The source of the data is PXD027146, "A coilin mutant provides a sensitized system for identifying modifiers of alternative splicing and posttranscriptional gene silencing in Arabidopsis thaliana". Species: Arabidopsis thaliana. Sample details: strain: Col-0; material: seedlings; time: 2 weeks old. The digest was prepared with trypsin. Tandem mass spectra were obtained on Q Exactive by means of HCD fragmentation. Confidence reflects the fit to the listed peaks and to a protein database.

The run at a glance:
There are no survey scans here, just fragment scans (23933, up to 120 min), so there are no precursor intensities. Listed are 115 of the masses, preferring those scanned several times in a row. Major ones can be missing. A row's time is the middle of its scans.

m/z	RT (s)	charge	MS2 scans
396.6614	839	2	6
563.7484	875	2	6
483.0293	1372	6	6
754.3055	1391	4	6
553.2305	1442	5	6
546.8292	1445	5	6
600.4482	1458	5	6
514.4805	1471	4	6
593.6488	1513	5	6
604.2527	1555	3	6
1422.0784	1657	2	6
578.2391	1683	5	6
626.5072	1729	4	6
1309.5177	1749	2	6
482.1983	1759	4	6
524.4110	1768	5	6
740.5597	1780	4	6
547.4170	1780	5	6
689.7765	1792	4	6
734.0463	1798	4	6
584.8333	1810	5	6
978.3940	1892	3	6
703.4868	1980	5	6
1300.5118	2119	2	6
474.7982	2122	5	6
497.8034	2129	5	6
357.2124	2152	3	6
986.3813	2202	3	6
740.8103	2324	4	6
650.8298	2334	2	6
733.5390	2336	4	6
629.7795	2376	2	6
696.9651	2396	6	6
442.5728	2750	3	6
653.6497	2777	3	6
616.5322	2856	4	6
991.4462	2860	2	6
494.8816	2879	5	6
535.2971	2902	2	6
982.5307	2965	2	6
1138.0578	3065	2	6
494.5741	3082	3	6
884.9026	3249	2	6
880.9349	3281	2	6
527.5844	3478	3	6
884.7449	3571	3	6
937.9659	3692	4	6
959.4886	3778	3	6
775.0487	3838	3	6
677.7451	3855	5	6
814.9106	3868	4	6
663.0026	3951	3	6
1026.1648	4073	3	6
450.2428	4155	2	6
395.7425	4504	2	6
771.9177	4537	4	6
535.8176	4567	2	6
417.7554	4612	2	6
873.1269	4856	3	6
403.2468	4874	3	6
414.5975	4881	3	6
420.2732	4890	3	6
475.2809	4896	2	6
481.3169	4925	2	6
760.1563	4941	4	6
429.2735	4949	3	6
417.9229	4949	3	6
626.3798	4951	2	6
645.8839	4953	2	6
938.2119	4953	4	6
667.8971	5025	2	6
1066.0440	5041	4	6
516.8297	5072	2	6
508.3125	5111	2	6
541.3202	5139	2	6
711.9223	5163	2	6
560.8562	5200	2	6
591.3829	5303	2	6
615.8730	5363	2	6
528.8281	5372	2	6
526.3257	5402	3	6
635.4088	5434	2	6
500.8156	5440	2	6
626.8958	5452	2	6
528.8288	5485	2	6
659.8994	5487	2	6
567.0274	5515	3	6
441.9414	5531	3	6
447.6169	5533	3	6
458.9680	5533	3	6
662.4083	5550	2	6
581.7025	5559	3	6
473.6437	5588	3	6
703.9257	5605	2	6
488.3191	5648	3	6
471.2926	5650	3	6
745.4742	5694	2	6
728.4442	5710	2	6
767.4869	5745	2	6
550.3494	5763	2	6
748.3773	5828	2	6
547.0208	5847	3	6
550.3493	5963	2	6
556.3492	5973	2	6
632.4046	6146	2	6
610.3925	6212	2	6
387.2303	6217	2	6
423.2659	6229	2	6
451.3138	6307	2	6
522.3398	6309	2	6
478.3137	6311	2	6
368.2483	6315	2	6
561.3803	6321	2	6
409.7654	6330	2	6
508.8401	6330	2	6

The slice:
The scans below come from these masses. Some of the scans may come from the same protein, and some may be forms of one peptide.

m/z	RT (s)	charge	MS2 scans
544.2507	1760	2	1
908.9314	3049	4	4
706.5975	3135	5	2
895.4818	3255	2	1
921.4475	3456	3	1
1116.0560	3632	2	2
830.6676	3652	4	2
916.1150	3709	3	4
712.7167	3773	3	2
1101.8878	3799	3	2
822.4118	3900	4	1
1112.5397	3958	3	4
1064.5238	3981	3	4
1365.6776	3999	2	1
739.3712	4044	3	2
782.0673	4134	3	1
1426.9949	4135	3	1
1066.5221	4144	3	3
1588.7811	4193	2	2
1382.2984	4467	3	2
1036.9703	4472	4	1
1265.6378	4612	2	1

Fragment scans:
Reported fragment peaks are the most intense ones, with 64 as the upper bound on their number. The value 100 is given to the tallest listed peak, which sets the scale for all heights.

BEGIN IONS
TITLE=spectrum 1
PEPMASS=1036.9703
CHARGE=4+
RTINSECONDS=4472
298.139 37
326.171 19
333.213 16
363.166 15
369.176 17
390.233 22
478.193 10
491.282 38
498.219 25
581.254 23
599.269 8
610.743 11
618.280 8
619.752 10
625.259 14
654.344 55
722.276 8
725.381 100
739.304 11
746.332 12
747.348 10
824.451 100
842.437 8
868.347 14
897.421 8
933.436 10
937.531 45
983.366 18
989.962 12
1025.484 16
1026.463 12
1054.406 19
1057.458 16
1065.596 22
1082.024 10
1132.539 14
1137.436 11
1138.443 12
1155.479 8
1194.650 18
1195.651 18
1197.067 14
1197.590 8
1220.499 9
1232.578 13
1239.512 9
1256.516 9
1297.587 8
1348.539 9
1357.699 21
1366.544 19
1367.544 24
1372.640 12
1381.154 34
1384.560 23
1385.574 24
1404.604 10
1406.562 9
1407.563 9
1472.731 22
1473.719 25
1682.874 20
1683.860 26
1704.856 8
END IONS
Putative peptide: YAQDFNEDATTQPAEAETLANC[Carbamidomethyl]PIDYEQLVAYTGSVK plus a sodium ion in place of a proton (+21.982 Da), site not determined
Estimated probability: 0.90
Not ruled out: n/a
Peak identities: {"y3": 333.213, "y4": 390.233, "y5": 491.282, "y6": 654.344, "y7": 725.381, "y8": 824.451, "y9": 937.531, "y10": 1065.596, "y11": 1194.650, "y12": 1357.699, "y15": 1704.856, "y17 2+": 989.962, "y18 2+": 1025.484, "y19 2+": 1082.024, "y20 2+": 1132.539, "y21 2+": 1197.067, "y22 2+": 1232.578, "y25 2+": 1381.154, "b3": 363.166, "b4": 478.193, "b5": 625.259, "b6": 739.304, "b7": 868.347, "b8": 983.366, "b9": 1054.406, "b11": 1256.516, "b12": 1384.560, "y25-NH3 2+": 1372.640, "b6-NH3": 722.276, "b10-H2O": 1137.436, "b10-NH3": 1138.443, "b12-H2O": 1366.544, "b12-NH3": 1367.544, "internal PAE": 298.139, "internal PAEA": 369.176, "internal PAEAE": 498.219, "internal PAEAET": 599.269, "y11 iso1": 1195.651, "b12 iso1": 1385.574}

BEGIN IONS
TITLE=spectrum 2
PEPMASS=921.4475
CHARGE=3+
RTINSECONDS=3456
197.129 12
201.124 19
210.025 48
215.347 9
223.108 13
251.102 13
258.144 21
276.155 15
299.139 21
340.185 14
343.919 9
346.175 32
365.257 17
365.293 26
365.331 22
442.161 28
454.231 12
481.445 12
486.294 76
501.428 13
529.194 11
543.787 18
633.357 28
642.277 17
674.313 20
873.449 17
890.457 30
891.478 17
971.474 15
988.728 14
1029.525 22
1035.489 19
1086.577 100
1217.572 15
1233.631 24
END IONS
Putative peptide: ISYYDPDSKM[Oxidation]VTLM[Oxidation]PVQEFPIEK
Estimated probability: 0.90
Not ruled out: n/a
Peak identities: {"y2": 276.155, "y4": 486.294, "y5": 633.357, "y7": 890.457, "y9": 1086.577, "y9 2+": 543.787, "y10": 1233.631, "b2": 201.124, "b5": 642.277, "y2-H2O": 258.144, "y7-NH3": 873.449, "b3-H2O": 346.175, "internal PV": 197.129, "internal SY-CO": 223.108, "internal SY": 251.102, "internal PIE": 340.185, "internal YYD": 442.161, "internal PVQE": 454.231, "internal SYYD": 529.194, "internal PDSKM[Oxidation]V": 674.313}

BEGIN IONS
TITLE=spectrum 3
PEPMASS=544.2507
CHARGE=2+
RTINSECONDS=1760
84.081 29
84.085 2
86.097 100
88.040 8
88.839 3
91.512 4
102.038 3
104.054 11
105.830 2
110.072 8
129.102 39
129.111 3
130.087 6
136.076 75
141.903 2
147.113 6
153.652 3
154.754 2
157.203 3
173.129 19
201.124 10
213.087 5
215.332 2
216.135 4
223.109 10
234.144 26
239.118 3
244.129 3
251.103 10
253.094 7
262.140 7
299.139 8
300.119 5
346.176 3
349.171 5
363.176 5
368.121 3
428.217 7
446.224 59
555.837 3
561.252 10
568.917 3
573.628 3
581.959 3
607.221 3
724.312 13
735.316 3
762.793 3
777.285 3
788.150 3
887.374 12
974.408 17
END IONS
Putative peptide: ISYYDPDSK
Estimated probability: 0.99
Not ruled out: n/a
Peak identities: {"y1": 147.113, "y2": 234.144, "y3": 349.171, "y4": 446.224, "y5": 561.252, "y6": 724.312, "y7": 887.374, "y8": 974.408, "b2": 201.124, "y1-H2O": 129.102, "y1-NH3": 130.087, "y2-H2O": 216.135, "y4-H2O": 428.217, "b3-H2O": 346.176, "a2": 173.129, "internal DP": 213.087, "internal SY-CO": 223.109, "internal SY": 251.103, "internal PDS": 300.119, "immonium K-NH3": 84.081, "immonium L/I": 86.097, "immonium D": 88.040, "immonium Y": 136.076}

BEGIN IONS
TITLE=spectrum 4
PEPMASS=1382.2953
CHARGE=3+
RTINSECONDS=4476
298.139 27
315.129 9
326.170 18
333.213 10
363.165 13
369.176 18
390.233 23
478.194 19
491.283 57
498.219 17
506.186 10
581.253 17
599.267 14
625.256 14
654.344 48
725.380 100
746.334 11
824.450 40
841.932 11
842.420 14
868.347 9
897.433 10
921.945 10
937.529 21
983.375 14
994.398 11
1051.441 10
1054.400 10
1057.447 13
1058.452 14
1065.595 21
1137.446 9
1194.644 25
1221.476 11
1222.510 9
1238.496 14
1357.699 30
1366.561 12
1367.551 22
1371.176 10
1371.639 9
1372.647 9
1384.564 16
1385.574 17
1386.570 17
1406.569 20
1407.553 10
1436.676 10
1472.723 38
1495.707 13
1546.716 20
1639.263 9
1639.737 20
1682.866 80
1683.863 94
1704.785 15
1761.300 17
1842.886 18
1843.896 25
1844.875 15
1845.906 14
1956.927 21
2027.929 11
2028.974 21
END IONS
Same neutral mass as scan 1, at another charge and at about the same time. A modification may sit on another residue here, which would move the fragments between the two sites. The peaks in common include scan 1's y5, y6, y7, y8, y9, y10, y11 and y12.
Putative peptide: YAQDFNEDATTQPAEAETLANC[Carbamidomethyl]PIDYEQLVAYTGSVK and a sodium ion in place of a proton (+21.982 Da), position not fixed by the fragments
Estimated probability: 0.90
Not ruled out: n/a
Peak identities: {"y3": 333.213, "y4": 390.233, "y5": 491.283, "y6": 654.344, "y7": 725.380, "y8": 824.450, "y9": 937.529, "y10": 1065.595, "y11": 1194.644, "y12": 1357.699, "y13": 1472.723, "y15": 1682.866, "y15 2+": 841.932, "y16": 1842.886, "y16 2+": 921.945, "y17": 1956.927, "y27 2+": 1495.707, "y30 2+": 1639.263, "b3": 363.165, "b4": 478.194, "b5": 625.256, "b7": 868.347, "b8": 983.375, "b9": 1054.400, "b12": 1384.564, "y25-NH3 2+": 1372.647, "y26-NH3 2+": 1436.676, "b10-H2O": 1137.446, "b11-H2O": 1238.496, "b12-H2O": 1366.561, "b12-NH3": 1367.551, "internal PAE": 298.139, "internal AQD": 315.129, "internal PID": 326.170, "internal PAEA": 369.176, "internal DFNE": 506.186, "internal PIDYEQ": 746.334, "b12 iso1": 1385.574, "b12 iso2": 1386.570, "y15 iso1": 1683.863, "y16 iso1": 1843.896}

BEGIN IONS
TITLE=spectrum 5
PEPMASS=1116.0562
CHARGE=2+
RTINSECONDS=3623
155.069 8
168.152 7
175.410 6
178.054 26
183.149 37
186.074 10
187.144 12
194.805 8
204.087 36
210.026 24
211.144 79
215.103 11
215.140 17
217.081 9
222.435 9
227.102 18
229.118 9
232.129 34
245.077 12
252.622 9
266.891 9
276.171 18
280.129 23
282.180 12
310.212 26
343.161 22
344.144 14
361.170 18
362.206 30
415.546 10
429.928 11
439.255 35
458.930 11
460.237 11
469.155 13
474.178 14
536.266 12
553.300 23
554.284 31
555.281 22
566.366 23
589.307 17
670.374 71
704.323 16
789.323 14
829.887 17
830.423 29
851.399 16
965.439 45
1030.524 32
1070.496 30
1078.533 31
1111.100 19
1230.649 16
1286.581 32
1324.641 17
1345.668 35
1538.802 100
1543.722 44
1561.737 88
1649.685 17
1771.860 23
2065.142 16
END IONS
Putative peptide: FKPLAGTDEASLDSEPLVENV
Estimated probability: 0.90
Not ruled out: n/a
Peak identities: {"y2": 232.129, "y3": 361.170, "y4": 460.237, "y6": 670.374, "b2": 276.171, "b10": 1030.524, "b12": 1230.649, "b13": 1345.668, "b15": 1561.737, "b16 2+": 829.887, "b17": 1771.860, "y2-NH3": 215.103, "y3-H2O": 343.161, "y3-NH3": 344.144, "b15-H2O": 1543.722, "internal PLA": 282.180, "internal PLV": 310.212, "internal EPLV": 439.255, "internal PLVEN": 553.300, "internal PLAGTD": 555.281}

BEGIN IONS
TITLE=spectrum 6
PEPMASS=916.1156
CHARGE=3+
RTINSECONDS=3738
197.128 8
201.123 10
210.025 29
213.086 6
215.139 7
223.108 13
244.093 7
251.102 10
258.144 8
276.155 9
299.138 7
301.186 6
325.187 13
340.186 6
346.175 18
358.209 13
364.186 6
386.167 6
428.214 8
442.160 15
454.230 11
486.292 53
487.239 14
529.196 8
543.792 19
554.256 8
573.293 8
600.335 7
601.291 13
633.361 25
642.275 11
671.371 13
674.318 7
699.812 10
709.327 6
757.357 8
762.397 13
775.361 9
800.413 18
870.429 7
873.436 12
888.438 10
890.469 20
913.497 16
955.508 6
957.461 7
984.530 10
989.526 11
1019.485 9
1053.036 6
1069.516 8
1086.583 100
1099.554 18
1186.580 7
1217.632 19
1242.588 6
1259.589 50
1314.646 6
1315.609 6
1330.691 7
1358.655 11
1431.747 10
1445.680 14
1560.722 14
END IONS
Against scan 2, this peptide measures about 16.00 Da lighter. Recurring here: that scan's b2, b5, y2, y4, y5, y7, y9 and y9 2+. Shifted by that mass: scan 2's y10 to 1217.632.
Putative peptide: ISYYDPDSKM[Oxidation]VTLMPVQEFPIEK
Estimated probability: 0.98
Not ruled out: n/a
Peak identities: {"y2": 276.155, "y4": 486.292, "y5": 633.361, "y6": 762.397, "y7": 890.469, "y8": 989.526, "y9": 1086.583, "y9 2+": 543.792, "y10": 1217.632, "y11": 1330.691, "y12": 1431.747, "y18 2+": 1053.036, "b2": 201.123, "b3": 364.186, "b5": 642.275, "b11": 1315.609, "y2-H2O": 258.144, "y7-NH3": 873.436, "b3-H2O": 346.175, "b12-H2O 2+": 699.812, "internal PV": 197.128, "internal DP": 213.086, "internal TL": 215.139, "internal SY-CO": 223.108, "internal SY": 251.102, "internal PVQ": 325.187, "internal PIE": 340.186, "internal FPI": 358.209, "internal PDSK": 428.214, "internal YYD": 442.160, "internal PVQE": 454.230, "internal SYYD": 529.196, "internal PDSKM[Oxidation]V": 674.318}

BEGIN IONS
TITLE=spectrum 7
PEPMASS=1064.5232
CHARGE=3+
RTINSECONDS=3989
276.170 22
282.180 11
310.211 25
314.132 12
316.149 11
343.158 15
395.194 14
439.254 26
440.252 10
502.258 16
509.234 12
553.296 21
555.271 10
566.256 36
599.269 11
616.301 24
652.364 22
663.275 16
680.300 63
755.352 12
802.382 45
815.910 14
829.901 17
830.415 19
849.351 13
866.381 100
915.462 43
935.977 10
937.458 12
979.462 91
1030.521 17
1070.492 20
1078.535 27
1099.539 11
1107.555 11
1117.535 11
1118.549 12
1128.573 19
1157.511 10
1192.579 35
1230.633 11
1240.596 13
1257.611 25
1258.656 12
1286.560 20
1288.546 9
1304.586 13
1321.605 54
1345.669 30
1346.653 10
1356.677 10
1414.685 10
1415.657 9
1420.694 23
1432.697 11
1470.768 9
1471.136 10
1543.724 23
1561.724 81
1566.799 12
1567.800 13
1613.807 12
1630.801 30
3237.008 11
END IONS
Relative to scan 5, this peptide measures about 960.45 Da heavier. Recurring here: that scan's b2, b10, b12, b13, b15 and b16 2+. Moved by the same mass: scan 5's y2 to 1192.579 (y10 here), y3 to 1321.605 (y11 here), y4 to 1420.694 (y12 here), y6 to 1630.801 (y14 here).
Putative peptide: FKPLAGTDEASLDSEPLVENVLWNGNM[Oxidation]TK
Estimated probability: 0.99
Not ruled out: n/a
Peak identities: {"y3": 395.194, "y4": 509.234, "y5": 566.256, "y6": 680.300, "y7": 866.381, "y8": 979.462, "y9": 1078.535, "y10": 1192.579, "y11": 1321.605, "y12": 1420.694, "y14": 1630.801, "y14 2+": 815.910, "b2": 276.170, "b10": 1030.521, "b11": 1117.535, "b12": 1230.633, "b13": 1345.669, "b14": 1432.697, "b15": 1561.724, "b16 2+": 829.901, "b18 2+": 935.977, "y5-CH4SO": 502.258, "y6-CH4SO": 616.301, "y6-NH3": 663.275, "y7-CH4SO": 802.382, "y7-NH3": 849.351, "y8-CH4SO": 915.462, "y10-CH4SO": 1128.573, "y11-CH4SO": 1257.611, "y11-NH3": 1304.586, "y14-NH3": 1613.807, "b11-H2O": 1099.539, "b14-H2O": 1414.685, "b14-NH3": 1415.657, "b15-H2O": 1543.724, "internal PLA": 282.180, "internal PLV": 310.211, "internal SEP": 314.132, "internal SLD": 316.149, "internal VEN": 343.158, "internal EPLV": 439.254, "internal PLAGT": 440.252, "internal PLVEN": 553.296, "internal PLVENV": 652.364}

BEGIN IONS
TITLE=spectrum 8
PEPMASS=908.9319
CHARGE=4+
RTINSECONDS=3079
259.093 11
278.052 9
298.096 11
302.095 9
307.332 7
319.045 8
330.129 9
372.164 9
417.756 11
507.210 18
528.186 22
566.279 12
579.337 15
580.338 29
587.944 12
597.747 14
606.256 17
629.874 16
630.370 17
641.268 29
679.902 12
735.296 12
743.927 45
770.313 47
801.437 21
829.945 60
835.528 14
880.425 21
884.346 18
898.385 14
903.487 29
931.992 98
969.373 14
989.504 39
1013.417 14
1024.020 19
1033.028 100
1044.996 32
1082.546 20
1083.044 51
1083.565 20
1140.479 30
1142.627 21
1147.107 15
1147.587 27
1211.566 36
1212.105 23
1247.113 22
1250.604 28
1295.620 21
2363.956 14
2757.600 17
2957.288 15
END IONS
Putative peptide: HC[Carbamidomethyl]ETLENQQAEEVSDGFGDEVVPVEVRPGHIR
Estimated probability: 0.99
Not ruled out: n/a
Peak identities: {"y5": 579.337, "y7 2+": 417.756, "y10 2+": 580.338, "y11 2+": 629.874, "y13 2+": 743.927, "y14 2+": 801.437, "y15 2+": 829.945, "y16 2+": 903.487, "y17 2+": 931.992, "y18 2+": 989.504, "y19 2+": 1033.028, "y20 2+": 1082.546, "y23 2+": 1247.113, "b2": 298.096, "b4": 528.186, "b5": 641.268, "b6": 770.313, "b7": 884.346, "b9": 1140.479, "b10 2+": 606.256, "b12 2+": 735.296, "y10-NH3": 1142.627, "y19-H2O 2+": 1024.020, "b10-NH3 2+": 597.747, "parent 3+": 1211.566, "internal EE": 259.093, "internal GDE": 302.095, "internal AEE": 330.129, "y20 2+ iso1": 1083.044}

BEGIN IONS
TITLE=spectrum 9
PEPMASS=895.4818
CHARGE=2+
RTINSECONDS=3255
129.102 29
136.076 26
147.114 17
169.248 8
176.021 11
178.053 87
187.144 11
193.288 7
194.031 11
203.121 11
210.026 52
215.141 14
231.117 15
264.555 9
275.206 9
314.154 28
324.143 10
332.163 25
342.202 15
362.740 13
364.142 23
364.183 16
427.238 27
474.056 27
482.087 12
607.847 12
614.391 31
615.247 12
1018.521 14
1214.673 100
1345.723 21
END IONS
Putative peptide: MVTLMPVQEFPIEKK
Estimated probability: 0.99
Not ruled out: n/a
Peak identities: {"y1": 147.114, "y2": 275.206, "y5": 614.391, "y10": 1214.673, "y10 2+": 607.847, "y11": 1345.723, "b2": 231.117, "b3": 332.163, "y1-H2O": 129.102, "b3-H2O": 314.154, "b4-H2O": 427.238, "a2": 203.121, "internal TL-CO": 187.144, "internal TL": 215.141}

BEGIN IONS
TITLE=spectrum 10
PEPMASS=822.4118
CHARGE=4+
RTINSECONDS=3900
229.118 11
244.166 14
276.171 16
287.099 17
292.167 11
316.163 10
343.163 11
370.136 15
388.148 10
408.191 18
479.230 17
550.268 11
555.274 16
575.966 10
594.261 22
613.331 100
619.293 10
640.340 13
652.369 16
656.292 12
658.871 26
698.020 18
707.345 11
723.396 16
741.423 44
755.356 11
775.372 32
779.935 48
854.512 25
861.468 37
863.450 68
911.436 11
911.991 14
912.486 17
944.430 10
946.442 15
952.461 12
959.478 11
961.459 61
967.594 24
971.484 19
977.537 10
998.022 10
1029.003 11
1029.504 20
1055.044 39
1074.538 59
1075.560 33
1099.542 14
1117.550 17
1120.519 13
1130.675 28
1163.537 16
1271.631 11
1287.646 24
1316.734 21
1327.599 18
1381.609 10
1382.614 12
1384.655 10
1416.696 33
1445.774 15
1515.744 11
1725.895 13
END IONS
Putative peptide: FKPLAGTDEASLDSEPLVENVLWNGN[Ammonia-loss]MTKK
Estimated probability: 0.20
Not ruled out: FKPLAGTDEASLDSEPLVENVLWN[Ammonia-loss]GNMTKK [0.20]
The fragments leave the site open.
Peak identities (first sequence): {"y7": 775.372, "y8": 961.459, "y9": 1074.538, "y11": 1287.646, "y12": 1416.696, "y13": 1515.744, "y15": 1725.895, "y15 2+": 863.450, "y15 3+": 575.966, "y17 2+": 971.484, "y18 2+": 1029.003, "b2": 276.171, "b9": 959.478, "b11": 1117.550, "y8-NH3": 944.430, "b11-H2O": 1099.542, "b11-H2O 2+": 550.268, "internal VEN": 343.163, "internal PLAGTD": 555.274, "internal PLVENV": 652.369, "y18 2+ iso1": 1029.504}

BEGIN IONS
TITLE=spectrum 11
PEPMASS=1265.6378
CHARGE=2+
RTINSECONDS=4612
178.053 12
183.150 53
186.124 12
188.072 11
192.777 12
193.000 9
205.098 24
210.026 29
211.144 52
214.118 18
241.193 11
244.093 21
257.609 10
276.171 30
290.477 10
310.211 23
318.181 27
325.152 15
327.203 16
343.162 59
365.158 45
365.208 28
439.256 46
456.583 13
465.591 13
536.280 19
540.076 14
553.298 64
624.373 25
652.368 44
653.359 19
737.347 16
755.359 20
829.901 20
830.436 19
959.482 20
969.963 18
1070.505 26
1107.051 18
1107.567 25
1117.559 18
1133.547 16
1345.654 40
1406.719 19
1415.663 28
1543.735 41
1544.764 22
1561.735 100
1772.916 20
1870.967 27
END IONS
Against scan 5, this peptide measures about 299.16 Da heavier. The peaks in common include scan 5's b2, b13, b15 and b16 2+.
Putative peptide: FKPLAGTDEASLDSEPLVENVLW
Estimated probability: 0.90
Not ruled out: n/a
Peak identities: {"y1": 205.098, "y2": 318.181, "b2": 276.171, "b8": 830.436, "b9": 959.482, "b11": 1117.559, "b13": 1345.654, "b15": 1561.735, "b16 2+": 829.901, "b18": 1870.967, "b21 2+": 1107.051, "b14-NH3": 1415.663, "b15-H2O": 1543.735, "internal PLV": 310.211, "internal VEN-H2O": 325.152, "internal NVL": 327.203, "internal VEN": 343.162, "internal EPLV": 439.256, "internal PLVEN": 553.298, "internal PLVENV": 652.368}

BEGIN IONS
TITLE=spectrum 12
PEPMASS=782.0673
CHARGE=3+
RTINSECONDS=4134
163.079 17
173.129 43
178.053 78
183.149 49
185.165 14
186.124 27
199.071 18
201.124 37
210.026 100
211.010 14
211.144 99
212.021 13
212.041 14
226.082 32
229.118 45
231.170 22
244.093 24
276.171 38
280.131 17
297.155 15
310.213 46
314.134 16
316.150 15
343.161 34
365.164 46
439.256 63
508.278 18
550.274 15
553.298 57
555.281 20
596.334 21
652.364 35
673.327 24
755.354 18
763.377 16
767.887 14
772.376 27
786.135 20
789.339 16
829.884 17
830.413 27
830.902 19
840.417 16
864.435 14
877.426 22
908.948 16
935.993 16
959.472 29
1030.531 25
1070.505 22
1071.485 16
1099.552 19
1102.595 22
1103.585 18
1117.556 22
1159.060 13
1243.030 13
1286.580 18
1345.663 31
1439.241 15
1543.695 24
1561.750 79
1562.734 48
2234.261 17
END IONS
Relative to scan 5, the neutral mass is about 113.08 Da heavier. The peaks in common include that scan's b2, b10, b13, b15 and b16 2+.
Putative peptide: FKPLAGTDEASLDSEPLVENVL
Estimated probability: 0.90
Not ruled out: n/a
Peak identities: {"y2": 231.170, "b2": 276.171, "b9": 959.472, "b10": 1030.531, "b11": 1117.556, "b13": 1345.663, "b13 2+": 673.327, "b15": 1561.750, "b16 2+": 829.884, "b18 2+": 935.993, "b11-H2O": 1099.552, "b11-H2O 2+": 550.274, "b15-H2O 2+": 772.376, "b17-H2O 2+": 877.426, "internal PLV": 310.213, "internal SEP": 314.134, "internal SLD": 316.150, "internal VEN": 343.161, "internal EPLV": 439.256, "internal PLVEN": 553.298, "internal PLAGTD": 555.281, "internal PLVENV": 652.364}

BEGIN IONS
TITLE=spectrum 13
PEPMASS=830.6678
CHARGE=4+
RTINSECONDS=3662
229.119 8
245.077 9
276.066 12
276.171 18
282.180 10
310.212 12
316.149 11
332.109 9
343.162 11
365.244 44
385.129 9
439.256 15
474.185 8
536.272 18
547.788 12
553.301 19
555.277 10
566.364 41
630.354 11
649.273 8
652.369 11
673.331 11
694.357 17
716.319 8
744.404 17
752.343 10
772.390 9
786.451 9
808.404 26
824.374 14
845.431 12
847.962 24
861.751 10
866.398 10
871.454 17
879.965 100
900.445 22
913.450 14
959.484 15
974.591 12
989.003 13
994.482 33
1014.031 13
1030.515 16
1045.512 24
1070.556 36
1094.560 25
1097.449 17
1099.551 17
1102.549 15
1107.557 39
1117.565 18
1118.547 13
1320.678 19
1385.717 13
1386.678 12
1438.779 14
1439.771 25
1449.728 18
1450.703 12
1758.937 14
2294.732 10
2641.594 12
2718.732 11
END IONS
Against scan 7, the neutral mass is about 128.09 Da heavier. Recurring here: scan 7's b2 and b10. Shifted by that mass: scan 7's y5 to 694.357 (y6 here), y6 to 808.404 (y7 here), y7 to 994.482 (y8 here), y8 to 1107.557 (y9 here), y10 to 1320.678 (y11 here).
Putative peptide: FKPLAGTDEASLDSEPLVENVLWNGNM[Oxidation]TKK
Estimated probability: 0.90
Not ruled out: n/a
Peak identities: {"y6": 694.357, "y7": 808.404, "y8": 994.482, "y9": 1107.557, "y11": 1320.678, "y12": 1449.728, "y15": 1758.937, "y15 2+": 879.965, "y18 2+": 1045.512, "b2": 276.171, "b9": 959.484, "b10": 1030.515, "b11": 1117.565, "b13 2+": 673.331, "y6-CH4SO": 630.354, "y7-CH4SO": 744.404, "y12-CH4SO": 1385.717, "y15-CH4SO 2+": 847.962, "y15-NH3 2+": 871.454, "b11-H2O": 1099.551, "internal PLA": 282.180, "internal PLV": 310.212, "internal SLD": 316.149, "internal DSE": 332.109, "internal VEN": 343.162, "internal EPLV": 439.256, "internal PLVEN": 553.301, "internal PLAGTD": 555.277, "internal PLVENV": 652.369}

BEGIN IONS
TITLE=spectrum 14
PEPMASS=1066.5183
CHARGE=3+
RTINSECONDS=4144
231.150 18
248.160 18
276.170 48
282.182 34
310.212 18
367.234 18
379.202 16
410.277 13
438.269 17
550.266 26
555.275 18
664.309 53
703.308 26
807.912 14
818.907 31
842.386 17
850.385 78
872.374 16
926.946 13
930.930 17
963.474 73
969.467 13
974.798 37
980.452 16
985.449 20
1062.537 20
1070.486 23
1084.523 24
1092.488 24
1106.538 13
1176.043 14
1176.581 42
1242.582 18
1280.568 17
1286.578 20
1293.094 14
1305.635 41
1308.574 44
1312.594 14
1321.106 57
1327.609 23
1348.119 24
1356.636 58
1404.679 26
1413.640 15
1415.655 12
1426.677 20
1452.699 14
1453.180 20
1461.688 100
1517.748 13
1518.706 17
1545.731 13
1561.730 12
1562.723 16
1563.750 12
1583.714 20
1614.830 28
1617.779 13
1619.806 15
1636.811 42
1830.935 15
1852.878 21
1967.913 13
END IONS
Putative peptide: FKPLAGTDEASLDSEPLVENVLWNGNMTK, carrying a sodium ion in place of a proton (+21.982 Da) at an undetermined site
Estimated probability: 0.90
Not ruled out: n/a
Peak identities: {"y2": 248.160, "y3": 379.202, "y5": 550.266, "y6": 664.309, "y7": 850.385, "y8": 963.474, "y9": 1062.537, "y10": 1176.581, "y11": 1305.635, "y12": 1404.679, "y14": 1614.830, "y14 2+": 807.912, "y16": 1852.878, "y16 2+": 926.946, "y17": 1967.913, "y19 2+": 1084.523, "y24 2+": 1321.106, "y25 2+": 1356.636, "y27 2+": 1461.688, "y27 3+": 974.798, "b2": 276.170, "b15": 1583.714, "y21-NH3 2+": 1176.043, "y24-NH3 2+": 1312.594, "y25-NH3 2+": 1348.119, "y27-H2O 2+": 1452.699, "y27-NH3 2+": 1453.180, "b14-NH3": 1415.655, "internal PLA": 282.182, "internal PLV": 310.212, "internal KPLA": 410.277, "internal PLAGTD": 555.275}

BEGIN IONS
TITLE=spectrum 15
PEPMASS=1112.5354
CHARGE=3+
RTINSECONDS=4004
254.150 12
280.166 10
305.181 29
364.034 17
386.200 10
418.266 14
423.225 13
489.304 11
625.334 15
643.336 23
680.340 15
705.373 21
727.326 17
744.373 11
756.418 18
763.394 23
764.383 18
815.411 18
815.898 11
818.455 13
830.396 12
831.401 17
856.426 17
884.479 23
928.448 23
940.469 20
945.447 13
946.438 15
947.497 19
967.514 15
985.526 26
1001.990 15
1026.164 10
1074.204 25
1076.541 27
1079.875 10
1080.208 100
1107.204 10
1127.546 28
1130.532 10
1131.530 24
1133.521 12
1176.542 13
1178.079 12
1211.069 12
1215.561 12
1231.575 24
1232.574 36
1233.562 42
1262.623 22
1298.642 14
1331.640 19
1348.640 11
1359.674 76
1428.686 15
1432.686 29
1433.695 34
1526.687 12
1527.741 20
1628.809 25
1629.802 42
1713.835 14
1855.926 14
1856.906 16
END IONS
Putative peptide: LSANKELQTPAKENGEVS[Phospho]PWEELSEALSAK
Estimated probability: 0.85
Not ruled out: n/a
Peak identities: {"y3": 305.181, "y4": 418.266, "y5": 489.304, "y7": 705.373, "y8": 818.455, "y9": 947.497, "y10": 1076.541, "y11": 1262.623, "y12": 1359.674, "y12 2+": 680.340, "y13": 1526.687, "b4": 386.200, "b6": 643.336, "b7": 756.418, "b8": 884.479, "b9": 985.526, "b20 2+": 1130.532, "y13-H3PO4": 1428.686, "y14-H3PO4": 1527.741, "y14-H3PO4 2+": 764.383, "y16-H3PO4": 1713.835, "b3-H2O": 254.150, "b6-H2O": 625.334, "b9-H2O": 967.514, "parent-H3PO4 3+": 1079.875}

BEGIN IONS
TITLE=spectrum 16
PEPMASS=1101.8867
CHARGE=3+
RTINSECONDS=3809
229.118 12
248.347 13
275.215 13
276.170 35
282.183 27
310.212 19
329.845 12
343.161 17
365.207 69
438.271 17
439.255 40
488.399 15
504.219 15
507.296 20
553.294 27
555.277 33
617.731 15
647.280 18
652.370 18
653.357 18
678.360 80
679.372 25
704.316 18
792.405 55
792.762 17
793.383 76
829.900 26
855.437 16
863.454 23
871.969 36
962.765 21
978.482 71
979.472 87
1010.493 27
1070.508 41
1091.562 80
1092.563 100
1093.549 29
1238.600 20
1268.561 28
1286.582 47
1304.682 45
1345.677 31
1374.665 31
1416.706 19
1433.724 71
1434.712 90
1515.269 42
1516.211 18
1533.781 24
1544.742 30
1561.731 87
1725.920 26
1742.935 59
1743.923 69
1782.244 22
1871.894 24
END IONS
Relative to scan 13, this peptide measures about 16.00 Da lighter. The peaks in common include scan 13's b2. Shifted by that mass: scan 13's y6 to 678.360, y7 to 792.405, y8 to 978.482, y9 to 1091.562, y11 to 1304.682.
Putative peptide: FKPLAGTDEASLDSEPLVENVLWNGNMTKK
Estimated probability: 0.90
Not ruled out: n/a
Peak identities: {"y4": 507.296, "y6": 678.360, "y7": 792.405, "y8": 978.482, "y9": 1091.562, "y11": 1304.682, "y12": 1433.724, "y15": 1742.935, "y15 2+": 871.969, "b2": 276.170, "b13": 1345.677, "b15": 1561.731, "b16 2+": 829.900, "y12-NH3": 1416.706, "y15-NH3": 1725.920, "y15-NH3 2+": 863.454, "internal PLA": 282.183, "internal PLV": 310.212, "internal VEN": 343.161, "internal EPLV": 439.255, "internal PLAGTD": 555.277, "internal PLVENV": 652.370, "y9 iso1": 1092.563}

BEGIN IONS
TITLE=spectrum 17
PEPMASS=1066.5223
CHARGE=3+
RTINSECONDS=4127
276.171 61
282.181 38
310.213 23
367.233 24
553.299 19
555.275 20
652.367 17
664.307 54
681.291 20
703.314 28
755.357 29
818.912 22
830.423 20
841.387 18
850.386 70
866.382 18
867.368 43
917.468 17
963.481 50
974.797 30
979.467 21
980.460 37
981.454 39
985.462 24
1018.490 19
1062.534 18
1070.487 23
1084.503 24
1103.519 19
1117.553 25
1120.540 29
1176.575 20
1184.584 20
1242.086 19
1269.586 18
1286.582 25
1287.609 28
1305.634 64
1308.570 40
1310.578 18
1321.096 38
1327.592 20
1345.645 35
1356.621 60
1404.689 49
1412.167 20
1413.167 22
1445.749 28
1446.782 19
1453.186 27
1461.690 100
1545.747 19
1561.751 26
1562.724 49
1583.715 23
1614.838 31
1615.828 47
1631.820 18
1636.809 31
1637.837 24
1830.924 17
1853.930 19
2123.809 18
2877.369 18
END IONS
The same precursor as scan 14 and at about the same time. Shared peaks include that scan's y11, y12, y14, y19 2+, y24 2+, y25 2+, y27 2+ and y27 3+.
Putative peptide: FKPLAGTDEASLDSEPLVENVLWNGNMTK plus a sodium ion in place of a proton (+21.982 Da), site not determined
Estimated probability: 0.90
Not ruled out: n/a
Peak identities: {"y6": 664.307, "y7": 850.386, "y8": 963.481, "y9": 1062.534, "y10": 1176.575, "y11": 1305.634, "y12": 1404.689, "y14": 1614.838, "y19 2+": 1084.503, "y22 2+": 1242.086, "y24 2+": 1321.096, "y25 2+": 1356.621, "y26 2+": 1413.167, "y27 2+": 1461.690, "y27 3+": 974.797, "b2": 276.171, "b11": 1117.553, "b13": 1345.645, "b15": 1583.715, "y11-H2O": 1287.609, "y27-NH3 2+": 1453.186, "internal PLA": 282.181, "internal PLV": 310.213, "internal PLVEN": 553.299, "internal PLAGTD": 555.275, "internal PLVENV": 652.367, "y14 iso1": 1615.828}

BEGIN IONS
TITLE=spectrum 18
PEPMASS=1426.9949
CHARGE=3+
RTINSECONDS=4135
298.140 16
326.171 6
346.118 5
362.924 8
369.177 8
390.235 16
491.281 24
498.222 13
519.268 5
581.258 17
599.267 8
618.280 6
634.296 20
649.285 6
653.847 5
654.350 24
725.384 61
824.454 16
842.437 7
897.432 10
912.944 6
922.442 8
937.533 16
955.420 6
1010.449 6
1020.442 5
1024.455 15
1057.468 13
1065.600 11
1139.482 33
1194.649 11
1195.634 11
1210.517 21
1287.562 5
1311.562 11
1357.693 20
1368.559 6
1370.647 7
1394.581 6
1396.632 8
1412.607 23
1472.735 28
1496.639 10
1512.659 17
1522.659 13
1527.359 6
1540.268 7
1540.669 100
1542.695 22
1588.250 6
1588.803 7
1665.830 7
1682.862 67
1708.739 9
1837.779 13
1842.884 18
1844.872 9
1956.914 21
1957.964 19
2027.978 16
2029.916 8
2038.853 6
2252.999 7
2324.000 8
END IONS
Relative to scan 4, the neutral mass is about 134.10 Da heavier. Recurring here: that scan's y9, y10, y11, y12, y13, y15, y16 and y17.
Putative peptide: RYAQDFNEDATTQPAEAETLANC[Carbamidomethyl]PIDYEQLVAYTGSVK
Estimated probability: 0.99
Not ruled out: n/a
Peak identities: {"y4": 390.235, "y5": 491.281, "y6": 654.350, "y7": 725.384, "y8": 824.454, "y9": 937.533, "y10": 1065.600, "y11": 1194.649, "y12": 1357.693, "y13": 1472.735, "y15": 1682.862, "y16": 1842.884, "y17": 1956.914, "y18": 2027.978, "b4": 519.268, "b5": 634.296, "b8": 1024.455, "b9": 1139.482, "b10": 1210.517, "b11": 1311.562, "b12": 1412.607, "b13": 1540.669, "b15": 1708.739, "b16": 1837.779, "y15-NH3": 1665.830, "y16-H2O 2+": 912.944, "b12-H2O": 1394.581, "b13-H2O": 1522.659, "b18-H2O 2+": 1010.449, "internal PAE": 298.140, "internal PID": 326.171, "internal ANC[Carbamidomethyl]": 346.118, "internal PAEA": 369.177, "internal PAEAE": 498.222, "internal PAEAET": 599.267, "internal PIDYE": 618.280}

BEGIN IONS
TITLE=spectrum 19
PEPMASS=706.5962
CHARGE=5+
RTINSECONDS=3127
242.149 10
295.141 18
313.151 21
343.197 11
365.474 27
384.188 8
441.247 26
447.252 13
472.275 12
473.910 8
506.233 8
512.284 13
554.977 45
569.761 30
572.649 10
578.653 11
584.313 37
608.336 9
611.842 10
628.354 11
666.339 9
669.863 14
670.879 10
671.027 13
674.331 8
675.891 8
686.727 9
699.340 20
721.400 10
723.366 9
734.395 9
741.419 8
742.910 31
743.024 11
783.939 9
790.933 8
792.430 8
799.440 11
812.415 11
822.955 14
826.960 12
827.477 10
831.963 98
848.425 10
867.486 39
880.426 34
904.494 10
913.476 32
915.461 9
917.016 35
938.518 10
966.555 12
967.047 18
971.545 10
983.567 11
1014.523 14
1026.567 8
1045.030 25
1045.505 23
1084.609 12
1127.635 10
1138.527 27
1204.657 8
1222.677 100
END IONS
Putative peptide: none found

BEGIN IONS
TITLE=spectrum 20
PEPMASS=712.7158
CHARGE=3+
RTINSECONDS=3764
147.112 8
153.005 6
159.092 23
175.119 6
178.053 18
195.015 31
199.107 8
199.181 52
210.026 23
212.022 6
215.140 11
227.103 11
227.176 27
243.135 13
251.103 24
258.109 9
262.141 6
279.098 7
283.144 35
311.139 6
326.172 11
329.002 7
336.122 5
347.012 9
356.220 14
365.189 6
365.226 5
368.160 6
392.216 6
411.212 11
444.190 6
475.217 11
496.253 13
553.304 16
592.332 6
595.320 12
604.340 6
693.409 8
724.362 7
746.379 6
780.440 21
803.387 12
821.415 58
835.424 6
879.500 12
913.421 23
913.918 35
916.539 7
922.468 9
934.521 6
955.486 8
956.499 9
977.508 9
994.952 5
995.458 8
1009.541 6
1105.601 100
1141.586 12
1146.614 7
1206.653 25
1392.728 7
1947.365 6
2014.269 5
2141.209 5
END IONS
Putative peptide: LIELTSSWTPEVSSFRVGK
Estimated probability: 0.99
Not ruled out: n/a
Peak identities: {"y1": 147.112, "y6": 693.409, "y7": 780.440, "y8": 879.500, "y10": 1105.601, "y10 2+": 553.304, "y11": 1206.653, "y12": 1392.728, "y17 2+": 955.486, "b2": 227.176, "b3": 356.220, "y11-NH3 2+": 595.320, "a2": 199.181, "internal PEV": 326.172, "immonium W": 159.092}

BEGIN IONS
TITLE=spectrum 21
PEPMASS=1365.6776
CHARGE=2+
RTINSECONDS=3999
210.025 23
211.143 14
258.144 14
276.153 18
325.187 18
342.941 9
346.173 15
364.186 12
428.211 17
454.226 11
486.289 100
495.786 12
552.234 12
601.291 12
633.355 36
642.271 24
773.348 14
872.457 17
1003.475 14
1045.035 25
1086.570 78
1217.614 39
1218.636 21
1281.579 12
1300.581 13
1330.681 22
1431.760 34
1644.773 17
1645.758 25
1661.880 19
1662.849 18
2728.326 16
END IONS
Relative to scan 6, the neutral mass is about 15.98 Da lighter. Shared peaks include that scan's b5, y2, y4, y5, y9, y10, y11 and y12. Moved by the same mass, divided by the ion's charge: scan 6's y18 2+ to 1045.035.
Putative peptide: ISYYDPDSKMVTLMPVQEFPIEK
Estimated probability: 0.90
Not ruled out: n/a
Peak identities: {"y2": 276.153, "y4": 486.289, "y5": 633.355, "y9": 1086.570, "y10": 1217.614, "y11": 1330.681, "y12": 1431.760, "y14": 1661.880, "y18 2+": 1045.035, "b3": 364.186, "b5": 642.271, "b14": 1644.773, "y2-H2O": 258.144, "y7-H2O": 872.457, "b3-H2O": 346.173, "b11-H2O": 1281.579, "internal PI": 211.143, "internal PVQ": 325.187, "internal PDSK": 428.211, "internal PVQE": 454.226, "internal PVQEF": 601.291}

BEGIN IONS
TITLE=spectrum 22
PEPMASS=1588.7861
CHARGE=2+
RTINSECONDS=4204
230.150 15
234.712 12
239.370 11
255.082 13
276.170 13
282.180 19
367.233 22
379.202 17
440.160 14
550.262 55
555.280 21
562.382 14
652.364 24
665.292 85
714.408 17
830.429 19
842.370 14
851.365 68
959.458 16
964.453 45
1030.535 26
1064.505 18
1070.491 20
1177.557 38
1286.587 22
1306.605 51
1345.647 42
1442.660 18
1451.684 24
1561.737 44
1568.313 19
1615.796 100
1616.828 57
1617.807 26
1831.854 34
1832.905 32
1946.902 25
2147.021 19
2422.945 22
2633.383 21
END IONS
Against scan 7, this peptide measures about 14.99 Da lighter. Shared peaks include scan 7's b2, b10, b13 and b15. Shifted by that mass: that scan's y8 to 964.453, y11 to 1306.605, y14 to 1615.796.
Putative peptide: FKPLAGTDEASLDSEPLVENVLWN[Deamidated]GNMTK
Estimated probability: 0.90
Not ruled out: n/a
Peak identities: {"y3": 379.202, "y5": 550.262, "y6": 665.292, "y7": 851.365, "y8": 964.453, "y10": 1177.557, "y11": 1306.605, "y14": 1615.796, "y16": 1831.854, "y17": 1946.902, "y19": 2147.021, "b2": 276.170, "b8": 830.429, "b10": 1030.535, "b13": 1345.647, "b15": 1561.737, "y2-H2O": 230.150, "y27-NH3 2+": 1442.660, "internal PLA": 282.180, "internal PLVENV": 652.364}

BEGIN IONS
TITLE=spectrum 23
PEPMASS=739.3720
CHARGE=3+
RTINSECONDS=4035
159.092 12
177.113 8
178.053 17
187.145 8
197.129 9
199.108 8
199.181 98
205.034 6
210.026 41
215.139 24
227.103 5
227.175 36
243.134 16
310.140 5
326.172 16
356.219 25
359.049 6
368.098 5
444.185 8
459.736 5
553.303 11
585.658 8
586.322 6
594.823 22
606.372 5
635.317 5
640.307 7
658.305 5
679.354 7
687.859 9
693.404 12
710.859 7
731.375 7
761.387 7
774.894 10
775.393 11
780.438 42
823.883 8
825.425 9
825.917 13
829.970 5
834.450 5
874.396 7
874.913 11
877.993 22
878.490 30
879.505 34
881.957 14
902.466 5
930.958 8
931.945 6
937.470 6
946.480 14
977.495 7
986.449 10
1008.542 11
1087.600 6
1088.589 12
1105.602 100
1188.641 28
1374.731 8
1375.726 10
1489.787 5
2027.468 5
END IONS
Compared with scan 20, this peptide measures about 79.97 Da heavier. Recurring here: that scan's b2, b3, y6, y7, y8, y10 and y10 2+.
Putative peptide: LIELTSSWT[Phospho]PEVSSFRVGK
Estimated probability: 0.99
Not ruled out: n/a
Peak identities: {"y5": 606.372, "y6": 693.404, "y7": 780.438, "y8": 879.505, "y9": 1008.542, "y10": 1105.602, "y10 2+": 553.303, "y14 2+": 823.883, "y16 2+": 930.958, "b2": 227.175, "b3": 356.219, "y10-H2O": 1087.600, "y11-H3PO4": 1188.641, "y11-H3PO4 2+": 594.823, "y12-H3PO4": 1374.731, "y12-H3PO4 2+": 687.859, "y13-H3PO4 2+": 731.375, "y14-H3PO4 2+": 774.894, "y15-H3PO4 2+": 825.425, "y16-H3PO4 2+": 881.957, "y17-H3PO4 2+": 946.480, "a2": 199.181, "internal LT-CO": 187.145, "internal LT-H2O": 197.129, "internal PE-CO": 199.108, "internal LT": 215.139, "internal PE": 227.103, "internal IE": 243.134, "internal PEV": 326.172, "internal WT[Phospho]": 368.098, "immonium W": 159.092, "y14-H3PO4 2+ iso1": 775.393, "y12-H3PO4 iso1": 1375.726}

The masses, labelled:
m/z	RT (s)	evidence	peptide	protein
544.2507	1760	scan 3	ISYYDPDSK	COIL
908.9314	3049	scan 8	HC[Carbamidomethyl]ETLENQQAEEVSDGFGDEVVPVEVRPGHIR	COIL
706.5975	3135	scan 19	unassigned	-
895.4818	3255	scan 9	MVTLMPVQEFPIEKK	COIL
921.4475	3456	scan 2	ISYYDPDSKM[Oxidation]VTLM[Oxidation]PVQEFPIEK	COIL
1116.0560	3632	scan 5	FKPLAGTDEASLDSEPLVENV	COIL
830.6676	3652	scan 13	FKPLAGTDEASLDSEPLVENVLWNGNM[Oxidation]TKK	COIL
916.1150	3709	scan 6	ISYYDPDSKM[Oxidation]VTLMPVQEFPIEK	COIL
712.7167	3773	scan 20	LIELTSSWTPEVSSFRVGK	COIL
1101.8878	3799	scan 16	FKPLAGTDEASLDSEPLVENVLWNGNMTKK	COIL
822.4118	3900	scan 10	FKPLAGTDEASLDSEPLVENVLWNGN[Ammonia-loss]MTKK (only a guess)	COIL, if the peptide is right
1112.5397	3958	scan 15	LSANKELQTPAKENGEVS[Phospho]PWEELSEALSAK	COIL
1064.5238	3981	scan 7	FKPLAGTDEASLDSEPLVENVLWNGNM[Oxidation]TK	COIL
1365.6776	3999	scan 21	ISYYDPDSKMVTLMPVQEFPIEK	COIL
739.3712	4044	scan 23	LIELTSSWT[Phospho]PEVSSFRVGK	COIL
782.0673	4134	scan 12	FKPLAGTDEASLDSEPLVENVL	COIL
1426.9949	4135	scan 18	RYAQDFNEDATTQPAEAETLANC[Carbamidomethyl]PIDYEQLVAYTGSVK	COIL
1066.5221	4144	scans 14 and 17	FKPLAGTDEASLDSEPLVENVLWNGNMTK plus a sodium ion in place of a proton (+21.982 Da), site not determined	COIL
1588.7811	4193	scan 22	FKPLAGTDEASLDSEPLVENVLWN[Deamidated]GNMTK	COIL
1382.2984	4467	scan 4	YAQDFNEDATTQPAEAETLANC[Carbamidomethyl]PIDYEQLVAYTGSVK + a sodium ion in place of a proton (+21.982 Da) (site open)	COIL
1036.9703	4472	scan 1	YAQDFNEDATTQPAEAETLANC[Carbamidomethyl]PIDYEQLVAYTGSVK and a sodium ion in place of a proton (+21.982 Da), position not fixed by the fragments	COIL
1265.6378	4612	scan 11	FKPLAGTDEASLDSEPLVENVLW	COIL

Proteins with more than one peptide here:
- Scans 1, 2, 3, 4, 5, 6, 7, 8, 9, 11, 12, 13, 14, 15, 16, 17, 18, 20, 21, 22 and 23: 13 peptides of Coilin (COIL, Q8RWK8). These scans cover residues 308-369, 384-421, 430-472 and 534-563 of its 608 residues. Scan 10 may belong here too.